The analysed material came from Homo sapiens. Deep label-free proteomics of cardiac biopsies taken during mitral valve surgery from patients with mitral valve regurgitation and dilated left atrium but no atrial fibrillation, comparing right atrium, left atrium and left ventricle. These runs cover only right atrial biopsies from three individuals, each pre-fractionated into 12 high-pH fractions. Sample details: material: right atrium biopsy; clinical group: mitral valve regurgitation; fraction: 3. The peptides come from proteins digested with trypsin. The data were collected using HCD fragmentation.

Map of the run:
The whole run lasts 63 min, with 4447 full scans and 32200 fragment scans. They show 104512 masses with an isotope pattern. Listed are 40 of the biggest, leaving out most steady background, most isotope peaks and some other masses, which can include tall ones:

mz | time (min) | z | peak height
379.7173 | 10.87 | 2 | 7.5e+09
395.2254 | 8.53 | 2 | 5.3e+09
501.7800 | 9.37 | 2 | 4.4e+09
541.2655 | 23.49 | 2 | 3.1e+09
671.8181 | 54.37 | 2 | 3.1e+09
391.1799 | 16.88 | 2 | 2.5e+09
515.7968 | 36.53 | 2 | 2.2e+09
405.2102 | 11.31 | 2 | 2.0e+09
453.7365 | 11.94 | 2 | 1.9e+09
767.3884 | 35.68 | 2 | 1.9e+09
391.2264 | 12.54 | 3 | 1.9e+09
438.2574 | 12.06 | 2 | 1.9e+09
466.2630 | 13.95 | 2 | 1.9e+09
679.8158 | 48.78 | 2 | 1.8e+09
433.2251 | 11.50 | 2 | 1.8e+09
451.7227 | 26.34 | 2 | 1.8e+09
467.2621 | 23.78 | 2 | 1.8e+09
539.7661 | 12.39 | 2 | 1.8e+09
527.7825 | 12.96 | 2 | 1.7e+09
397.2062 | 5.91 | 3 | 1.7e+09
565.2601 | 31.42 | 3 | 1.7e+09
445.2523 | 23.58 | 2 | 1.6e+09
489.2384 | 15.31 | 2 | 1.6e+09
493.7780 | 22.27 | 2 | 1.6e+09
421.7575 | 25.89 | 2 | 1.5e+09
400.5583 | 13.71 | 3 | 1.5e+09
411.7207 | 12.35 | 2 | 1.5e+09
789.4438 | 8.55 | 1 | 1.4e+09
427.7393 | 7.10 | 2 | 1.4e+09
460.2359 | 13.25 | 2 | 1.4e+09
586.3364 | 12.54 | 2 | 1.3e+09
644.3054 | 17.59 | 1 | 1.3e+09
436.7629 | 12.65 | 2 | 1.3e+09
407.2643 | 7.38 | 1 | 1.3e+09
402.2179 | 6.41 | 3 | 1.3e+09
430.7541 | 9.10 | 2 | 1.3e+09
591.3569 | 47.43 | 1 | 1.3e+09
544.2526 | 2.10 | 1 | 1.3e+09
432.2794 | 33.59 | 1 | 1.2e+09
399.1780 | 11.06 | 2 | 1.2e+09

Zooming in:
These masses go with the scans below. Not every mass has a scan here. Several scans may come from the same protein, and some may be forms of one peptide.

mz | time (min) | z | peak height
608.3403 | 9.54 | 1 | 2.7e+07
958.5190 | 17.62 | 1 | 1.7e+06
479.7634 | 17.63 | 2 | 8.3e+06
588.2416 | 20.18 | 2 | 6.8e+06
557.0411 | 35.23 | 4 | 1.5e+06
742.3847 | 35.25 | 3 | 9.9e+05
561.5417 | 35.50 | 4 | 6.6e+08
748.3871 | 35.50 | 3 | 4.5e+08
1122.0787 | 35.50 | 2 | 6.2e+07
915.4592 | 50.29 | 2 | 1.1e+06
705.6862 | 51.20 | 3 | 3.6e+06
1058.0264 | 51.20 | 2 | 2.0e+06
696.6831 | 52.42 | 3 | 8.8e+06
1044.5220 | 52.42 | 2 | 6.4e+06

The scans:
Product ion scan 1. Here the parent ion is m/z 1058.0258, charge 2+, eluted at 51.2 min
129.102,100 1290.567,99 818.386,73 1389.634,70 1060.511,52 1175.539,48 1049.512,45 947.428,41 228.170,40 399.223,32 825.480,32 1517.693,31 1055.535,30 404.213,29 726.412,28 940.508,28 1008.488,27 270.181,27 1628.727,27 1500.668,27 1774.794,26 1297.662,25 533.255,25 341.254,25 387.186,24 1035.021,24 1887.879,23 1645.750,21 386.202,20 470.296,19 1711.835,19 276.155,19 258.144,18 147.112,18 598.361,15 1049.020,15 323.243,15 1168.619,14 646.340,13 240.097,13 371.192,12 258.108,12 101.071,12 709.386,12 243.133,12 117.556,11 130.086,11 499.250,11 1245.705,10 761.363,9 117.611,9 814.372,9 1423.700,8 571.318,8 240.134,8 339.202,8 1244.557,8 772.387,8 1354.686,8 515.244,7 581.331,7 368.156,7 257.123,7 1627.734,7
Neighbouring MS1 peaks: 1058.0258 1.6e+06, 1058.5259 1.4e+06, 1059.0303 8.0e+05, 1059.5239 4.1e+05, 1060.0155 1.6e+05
Matches:
* VKLEQQVDDLEGS[Formyl]LEQEK, probability 90%
From: Myosin-6 (MYH6, P13533) (or a close relative)
Peak identities: 129.102 = y1-H2O | 1290.567 = y11 | 818.386 = y7 | 1389.634 = y12 | 1060.511 = y9 | 1175.539 = y10 | 1049.512 = p-NH3++ | 947.428 = y8 | 228.170 = b2 | 825.480 = b7 | 1517.693 = y13 | 1055.535 = b9 | 404.213 = y3 | 726.412 = b6 | 940.508 = b8 | 1008.488 = y17++ | 1628.727 = y14-NH3 | 1500.668 = y13-NH3 | 1774.794 = y15 | 1297.662 = b11 | 533.255 = y4 | 341.254 = b3 | 387.186 = y3-NH3 | 1887.879 = y16 | 1645.750 = y14 | 386.202 = y3-H2O | 470.296 = b4 | 1711.835 = b15 | 276.155 = y2 | 258.144 = y2-H2O | 147.112 = y1 | 598.361 = b5 | 1049.020 = p-H2O++ | 323.243 = b3-H2O | 1168.619 = b10 | 646.340 = y5 | 240.097 = int(EQ-H2O) | 371.192 = int(LEQ) | 258.108 = int(EQ) | 101.071 = Q immonium | 709.386 = b6-NH3 | 243.133 = int(LE) | 130.086 = y1-NH3 | 499.250 = int(LEQQ) | 761.363 = y6 | 814.372 = y14-H2O++ | 1354.686 = b12 | 515.244 = y4-H2O | 581.331 = b5-NH3 | 257.123 = int(QQ) | 1627.734 = y14-H2O

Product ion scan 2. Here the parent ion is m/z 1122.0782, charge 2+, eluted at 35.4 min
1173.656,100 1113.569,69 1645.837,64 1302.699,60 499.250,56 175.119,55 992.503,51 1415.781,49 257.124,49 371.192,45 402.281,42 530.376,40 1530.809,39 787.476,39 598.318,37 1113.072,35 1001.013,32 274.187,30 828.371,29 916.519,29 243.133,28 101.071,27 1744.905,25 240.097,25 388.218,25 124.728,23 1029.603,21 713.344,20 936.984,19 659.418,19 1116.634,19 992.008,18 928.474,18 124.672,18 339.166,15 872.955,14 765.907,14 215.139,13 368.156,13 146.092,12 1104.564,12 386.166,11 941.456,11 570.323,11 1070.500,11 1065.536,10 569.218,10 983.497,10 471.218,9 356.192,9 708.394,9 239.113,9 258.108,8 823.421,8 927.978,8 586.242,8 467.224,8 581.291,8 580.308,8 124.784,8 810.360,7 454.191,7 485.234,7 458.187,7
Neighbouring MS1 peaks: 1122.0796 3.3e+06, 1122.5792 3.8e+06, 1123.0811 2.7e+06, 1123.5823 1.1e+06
Matches:
* LEQQVDDLEGSLEQEKKVR, probability 99%
From: Myosin-6 (MYH6, P13533) (or a close relative)
Peak identities: 1173.656 = y10 | 1113.569 = p-NH3++ | 1645.837 = y14 | 1302.699 = y11 | 499.250 = b4 | 175.119 = y1 | 992.503 = y17-NH3++ | 1415.781 = y12 | 257.124 = int(QQ) | 371.192 = b3 | 402.281 = y3 | 530.376 = y4 | 1530.809 = y13 | 787.476 = y6 | 598.318 = b5 | 1113.072 = p-H2O++ | 1001.013 = y17++ | 274.187 = y2 | 828.371 = b7 | 916.519 = y7 | 243.133 = b2 | 101.071 = Q immonium | 1744.905 = y15 | 240.097 = int(EQ-H2O) | 1029.603 = y8 | 713.344 = b6 | 936.984 = y16++ | 659.418 = y5 | 1116.634 = y9 | 992.008 = y17-H2O++ | 928.474 = y16-NH3++ | 872.955 = y15++ | 765.907 = y13++ | 215.139 = a2 | 368.156 = int(EQQ-H2O) | 386.166 = int(EQQ) | 941.456 = b8 | 570.323 = a5 | 1070.500 = b9 | 1065.536 = y18++ | 471.218 = int(QQVD) | 356.192 = int(QQV) | 708.394 = y12++ | 258.108 = int(EQ) | 823.421 = y14++ | 927.978 = y16-H2O++ | 581.291 = b5-NH3 | 580.308 = b5-H2O | 810.360 = b7-H2O | 485.234 = int(EQQV) | 458.187 = int(QVDD)

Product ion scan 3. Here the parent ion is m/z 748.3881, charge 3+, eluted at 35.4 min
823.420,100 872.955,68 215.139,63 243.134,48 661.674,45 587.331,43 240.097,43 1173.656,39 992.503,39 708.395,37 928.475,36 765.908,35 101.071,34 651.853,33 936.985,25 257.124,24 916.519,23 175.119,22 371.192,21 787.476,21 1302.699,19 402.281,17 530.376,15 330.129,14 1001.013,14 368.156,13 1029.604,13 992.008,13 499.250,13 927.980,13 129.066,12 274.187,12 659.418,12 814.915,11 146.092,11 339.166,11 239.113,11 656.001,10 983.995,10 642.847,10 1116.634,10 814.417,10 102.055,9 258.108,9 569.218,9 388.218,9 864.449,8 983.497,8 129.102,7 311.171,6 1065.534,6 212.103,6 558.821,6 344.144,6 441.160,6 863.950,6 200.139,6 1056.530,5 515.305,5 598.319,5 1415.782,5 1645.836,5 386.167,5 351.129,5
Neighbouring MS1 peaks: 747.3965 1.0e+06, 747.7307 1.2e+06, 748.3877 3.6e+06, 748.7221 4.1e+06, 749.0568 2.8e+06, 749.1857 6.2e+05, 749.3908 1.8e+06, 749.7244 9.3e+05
The same neutral mass as scan 2, in a different charge state and at about the same time. Recurring here: scan 2's y12++, y13++, y14, y14++, y15++, y16++, y17++ and y18++.
Matches:
* LEQQVDDLEGSLEQEKKVR, probability 99%
From: Myosin-6 (MYH6, P13533) (or a close relative)
Peak identities: 823.420 = y14++ | 872.955 = y15++ | 215.139 = a2 | 243.134 = b2 | 587.331 = y10++ | 240.097 = int(EQ-H2O) | 1173.656 = y10 | 992.503 = y17-NH3++ | 708.395 = y12++ | 928.475 = y16-NH3++ | 765.908 = y13++ | 101.071 = Q immonium | 651.853 = y11++ | 936.985 = y16++ | 257.124 = int(QQ) | 916.519 = y7 | 175.119 = y1 | 371.192 = b3 | 787.476 = y6 | 1302.699 = y11 | 402.281 = y3 | 530.376 = y4 | 330.129 = int(VDD) | 1001.013 = y17++ | 368.156 = int(EQQ-H2O) | 1029.604 = y8 | 992.008 = y17-H2O++ | 499.250 = b4 | 927.980 = y16-H2O++ | 274.187 = y2 | 659.418 = y5 | 814.915 = y14-NH3++ | 642.847 = y11-H2O++ | 1116.634 = y9 | 814.417 = y14-H2O++ | 102.055 = E immonium | 258.108 = int(EQ) | 864.449 = y15-NH3++ | 1065.534 = y18++ | 558.821 = y9++ | 344.144 = int(DDL) | 863.950 = y15-H2O++ | 1056.530 = y18-H2O++ | 515.305 = y8++ | 598.319 = b5 | 1415.782 = y12 | 1645.836 = y14 | 386.167 = int(EQQ)

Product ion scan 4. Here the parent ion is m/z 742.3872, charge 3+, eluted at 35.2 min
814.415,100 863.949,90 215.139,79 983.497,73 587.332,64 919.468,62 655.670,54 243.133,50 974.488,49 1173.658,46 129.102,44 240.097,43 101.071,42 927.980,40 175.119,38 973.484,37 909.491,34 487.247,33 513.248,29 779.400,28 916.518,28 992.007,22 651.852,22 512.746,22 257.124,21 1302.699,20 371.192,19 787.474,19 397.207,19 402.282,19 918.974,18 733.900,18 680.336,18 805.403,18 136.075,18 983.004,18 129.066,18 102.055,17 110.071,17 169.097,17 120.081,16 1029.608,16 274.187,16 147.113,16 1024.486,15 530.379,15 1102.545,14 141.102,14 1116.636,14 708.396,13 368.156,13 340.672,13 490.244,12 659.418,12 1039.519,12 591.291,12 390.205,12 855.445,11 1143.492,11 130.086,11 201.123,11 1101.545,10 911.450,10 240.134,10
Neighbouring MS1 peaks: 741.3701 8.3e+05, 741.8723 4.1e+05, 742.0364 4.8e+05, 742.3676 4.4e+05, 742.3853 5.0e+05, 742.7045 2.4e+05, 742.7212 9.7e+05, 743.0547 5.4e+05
Matches:
* LEQQVDD[Dehydrated]LEGSLEQEKKVR, probability 45%
* LEQQVD[Dehydrated]DLEGSLEQEKKVR, probability 45%
These differ only in where the modification sits.
From: Myosin-6 (MYH6, P13533) (or a close relative)
Peak identities under the best match: 814.415 = y14++ | 863.949 = y15++ | 215.139 = a2 | 983.497 = y17-NH3++ | 587.332 = y10++ | 919.468 = y16-NH3++ | 243.133 = b2 | 1173.658 = y10 | 101.071 = Q immonium | 927.980 = y16++ | 175.119 = y1 | 916.518 = y7 | 992.007 = y17++ | 651.852 = y11++ | 257.124 = int(QQ) | 1302.699 = y11 | 371.192 = b3 | 787.474 = y6 | 402.282 = y3 | 918.974 = y16-H2O++ | 983.004 = y17-H2O++ | 102.055 = E immonium | 1029.608 = y8 | 274.187 = y2 | 530.379 = y4 | 1116.636 = y9 | 708.396 = y12++ | 659.418 = y5 | 855.445 = y15-NH3++ | 201.123 = int(SL)

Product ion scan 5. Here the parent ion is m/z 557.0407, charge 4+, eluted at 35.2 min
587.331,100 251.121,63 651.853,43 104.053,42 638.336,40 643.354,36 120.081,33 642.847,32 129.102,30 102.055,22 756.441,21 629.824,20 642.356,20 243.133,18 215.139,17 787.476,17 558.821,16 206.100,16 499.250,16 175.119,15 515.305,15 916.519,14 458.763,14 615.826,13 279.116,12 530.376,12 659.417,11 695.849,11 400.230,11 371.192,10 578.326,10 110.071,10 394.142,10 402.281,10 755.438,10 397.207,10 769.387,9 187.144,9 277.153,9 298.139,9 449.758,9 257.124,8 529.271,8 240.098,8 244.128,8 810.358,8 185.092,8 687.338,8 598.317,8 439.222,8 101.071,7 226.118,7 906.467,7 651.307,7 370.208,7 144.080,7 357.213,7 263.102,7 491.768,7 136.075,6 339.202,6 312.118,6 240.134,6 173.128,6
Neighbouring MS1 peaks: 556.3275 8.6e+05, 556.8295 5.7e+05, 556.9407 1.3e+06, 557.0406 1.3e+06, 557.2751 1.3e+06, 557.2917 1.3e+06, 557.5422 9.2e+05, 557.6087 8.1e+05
Matches:
* LEQQVD[Dehydrated]DLEGSLEQEKKVR, probability 45%
* LEQQVDD[Dehydrated]LEGSLEQEKKVR, probability 40%
These differ only in where the modification sits.
From: Myosin-6 (MYH6, P13533) (or a close relative)
Peak identities under the best match: 587.331 = y10++ | 651.853 = y11++ | 643.354 = y11-H2O++ 13C | 642.847 = y11-H2O++ | 102.055 = E immonium | 243.133 = b2 | 215.139 = a2 | 787.476 = y6 | 558.821 = y9++ | 499.250 = b4 | 175.119 = y1 | 515.305 = y8++ | 916.519 = y7 | 458.763 = y7++ | 530.376 = y4 | 659.417 = y5 | 371.192 = b3 | 578.326 = y10-H2O++ | 402.281 = y3 | 449.758 = y7-H2O++ | 810.358 = b7 | 598.317 = b5 | 101.071 = Q immonium | 312.118 = int(VD[Dehydrated]D)

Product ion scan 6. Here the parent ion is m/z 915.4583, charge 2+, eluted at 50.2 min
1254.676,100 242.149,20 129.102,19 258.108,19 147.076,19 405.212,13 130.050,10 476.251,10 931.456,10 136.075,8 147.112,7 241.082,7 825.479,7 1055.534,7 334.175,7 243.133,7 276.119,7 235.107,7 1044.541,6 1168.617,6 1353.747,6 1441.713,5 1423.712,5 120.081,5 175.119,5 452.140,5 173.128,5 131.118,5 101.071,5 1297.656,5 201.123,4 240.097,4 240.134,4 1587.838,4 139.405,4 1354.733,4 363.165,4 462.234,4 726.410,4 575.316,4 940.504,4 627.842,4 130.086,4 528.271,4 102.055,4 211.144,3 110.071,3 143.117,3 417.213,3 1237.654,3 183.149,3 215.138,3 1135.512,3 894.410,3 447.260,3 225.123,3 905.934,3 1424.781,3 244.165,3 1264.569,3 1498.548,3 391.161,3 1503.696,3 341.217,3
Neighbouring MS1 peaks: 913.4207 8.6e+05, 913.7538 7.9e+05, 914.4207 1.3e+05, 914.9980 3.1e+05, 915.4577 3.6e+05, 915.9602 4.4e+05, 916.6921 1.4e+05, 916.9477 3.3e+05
Compared with scan 1, the neutral mass is about 285.13 Da lighter. The peaks in common include scan 1's b6, b7, b8, b9, b10 and b11.
Matches:
* VKLEQQVDDLEGSLEQ, probability 99%
From: Myosin-6 (MYH6, P13533) (or a close relative)
Peak identities: 258.108 = y2-H2O | 147.076 = y1 | 130.050 = y1-NH3 | 825.479 = b7 | 1055.534 = b9 | 276.119 = y2 | 1168.617 = b10 | 1441.713 = b13 | 1423.712 = b13-H2O | 101.071 = Q immonium | 1297.656 = b11 | 726.410 = b6 | 940.504 = b8 | 528.271 = b9++ | 102.055 = E immonium | 211.144 = b2-NH3

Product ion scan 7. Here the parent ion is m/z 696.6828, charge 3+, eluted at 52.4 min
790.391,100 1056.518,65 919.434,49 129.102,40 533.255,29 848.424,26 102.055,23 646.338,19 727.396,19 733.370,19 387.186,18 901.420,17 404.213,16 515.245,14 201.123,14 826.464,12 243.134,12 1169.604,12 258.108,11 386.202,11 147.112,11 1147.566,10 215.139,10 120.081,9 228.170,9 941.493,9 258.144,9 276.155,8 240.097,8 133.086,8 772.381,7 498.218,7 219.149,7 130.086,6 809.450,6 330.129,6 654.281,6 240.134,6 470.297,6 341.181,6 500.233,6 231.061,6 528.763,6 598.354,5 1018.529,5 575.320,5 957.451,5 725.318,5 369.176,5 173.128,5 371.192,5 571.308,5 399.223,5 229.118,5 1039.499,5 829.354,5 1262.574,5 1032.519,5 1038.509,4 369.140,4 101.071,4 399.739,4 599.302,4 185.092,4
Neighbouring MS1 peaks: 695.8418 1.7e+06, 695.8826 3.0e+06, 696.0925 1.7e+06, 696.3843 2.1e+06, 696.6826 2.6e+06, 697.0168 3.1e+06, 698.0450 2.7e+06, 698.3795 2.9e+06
Against scan 1, the neutral mass is about 27.01 Da lighter. Recurring here: scan 1's b2, b4, b5, y1, y2, y3, y4 and y5.
Matches:
* VKLEQQ[Deamidated]VDDLEGSLEQEK, probability 95%
From: Myosin-6 (MYH6, P13533) (or a close relative)
Peak identities: 790.391 = y7 | 1056.518 = b9 | 919.434 = y8 | 129.102 = y1-H2O | 533.255 = y4 | 102.055 = E immonium | 646.338 = y5 | 727.396 = b6 | 733.370 = y6 | 387.186 = y3-NH3 | 901.420 = y8-H2O | 404.213 = y3 | 515.245 = y4-H2O | 201.123 = int(SL) | 826.464 = b7 | 243.134 = int(LE) | 1169.604 = b10 | 258.108 = int(EQ) | 386.202 = y3-H2O | 147.112 = y1 | 215.139 = int(LE-CO) | 228.170 = b2 | 941.493 = b8 | 258.144 = y2-H2O | 276.155 = y2 | 240.097 = int(EQ-H2O) | 772.381 = y7-H2O | 130.086 = y1-NH3 | 330.129 = int(VDD) | 470.297 = b4 | 500.233 = int(LEQQ[Deamidated]) | 231.061 = int(DD) | 528.763 = b9++ | 598.354 = b5 | 173.128 = int(SL-CO) | 371.192 = int(LEQ) | 229.118 = int(Q[Deamidated]V) | 1039.499 = b9-NH3 | 1262.574 = y11 | 1032.519 = y9 | 1038.509 = b9-H2O | 101.071 = Q immonium

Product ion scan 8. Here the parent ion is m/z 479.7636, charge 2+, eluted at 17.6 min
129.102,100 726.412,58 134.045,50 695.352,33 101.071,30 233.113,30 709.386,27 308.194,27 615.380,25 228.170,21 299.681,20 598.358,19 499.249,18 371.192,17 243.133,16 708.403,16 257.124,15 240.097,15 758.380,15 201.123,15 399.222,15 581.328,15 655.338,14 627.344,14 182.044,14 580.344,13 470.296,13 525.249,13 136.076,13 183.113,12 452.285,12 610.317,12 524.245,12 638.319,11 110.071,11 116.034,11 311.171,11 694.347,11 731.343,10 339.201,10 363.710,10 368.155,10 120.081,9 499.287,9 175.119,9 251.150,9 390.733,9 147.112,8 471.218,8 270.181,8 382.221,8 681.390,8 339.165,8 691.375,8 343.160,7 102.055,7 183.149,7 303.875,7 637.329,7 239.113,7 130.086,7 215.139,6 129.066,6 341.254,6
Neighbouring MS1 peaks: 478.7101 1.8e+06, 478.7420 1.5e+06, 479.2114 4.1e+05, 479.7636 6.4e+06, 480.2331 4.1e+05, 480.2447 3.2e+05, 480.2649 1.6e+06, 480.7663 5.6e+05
Compared with scan 7, this peptide measures about 1129.51 Da lighter. Recurring here: that scan's b2, b4 and b5.
Matches:
* VKLEQQVD, probability 99%
From: Myosin-6 (MYH6, P13533) (or a close relative)
Peak identities: 726.412 = b6 | 134.045 = y1 | 101.071 = Q immonium | 233.113 = y2 | 709.386 = b6-NH3 | 228.170 = b2 | 299.681 = b5++ | 598.358 = b5 | 499.249 = int(LEQQ) | 371.192 = int(LEQ) | 708.403 = b6-H2O | 581.328 = b5-NH3 | 580.344 = b5-H2O | 470.296 = b4 | 452.285 = b4-H2O | 116.034 = y1-H2O | 363.710 = b6++ | 499.287 = int(KLEQ) | 471.218 = y4-H2O | 343.160 = y3-H2O | 102.055 = E immonium | 341.254 = b3

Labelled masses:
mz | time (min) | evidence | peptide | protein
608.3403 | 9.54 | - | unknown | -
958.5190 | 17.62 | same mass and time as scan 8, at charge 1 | VKLEQQVD | MYH6 (or a close relative)
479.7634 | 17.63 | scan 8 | VKLEQQVD | MYH6 (or a close relative)
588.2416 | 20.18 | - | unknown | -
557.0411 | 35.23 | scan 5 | LEQQVD[Dehydrated]DLEGSLEQEKKVR (site uncertain) | MYH6 (or a close relative)
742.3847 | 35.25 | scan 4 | LEQQVDD[Dehydrated]LEGSLEQEKKVR (site uncertain) | MYH6 (or a close relative)
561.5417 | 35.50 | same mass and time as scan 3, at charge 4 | LEQQVDDLEGSLEQEKKVR | MYH6 (or a close relative)
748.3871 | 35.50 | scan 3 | LEQQVDDLEGSLEQEKKVR | MYH6 (or a close relative)
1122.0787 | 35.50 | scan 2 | LEQQVDDLEGSLEQEKKVR | MYH6 (or a close relative)
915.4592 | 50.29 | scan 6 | VKLEQQVDDLEGSLEQ | MYH6 (or a close relative)
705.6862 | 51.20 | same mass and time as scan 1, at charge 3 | VKLEQQVDDLEGS[Formyl]LEQEK | MYH6 (or a close relative)
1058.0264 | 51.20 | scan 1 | VKLEQQVDDLEGS[Formyl]LEQEK | MYH6 (or a close relative)
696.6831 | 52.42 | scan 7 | VKLEQQ[Deamidated]VDDLEGSLEQEK | MYH6 (or a close relative)
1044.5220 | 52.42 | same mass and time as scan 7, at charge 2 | VKLEQQ[Deamidated]VDDLEGSLEQEK | MYH6 (or a close relative)

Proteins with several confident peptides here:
- Scans 1, 2, 3, 4, 5, 6, 7 and 8: 4 peptides of Myosin-6 (MYH6, P13533). These scans cover residues 1027-1047 of its 1939 residues. Each could also come from a close relative.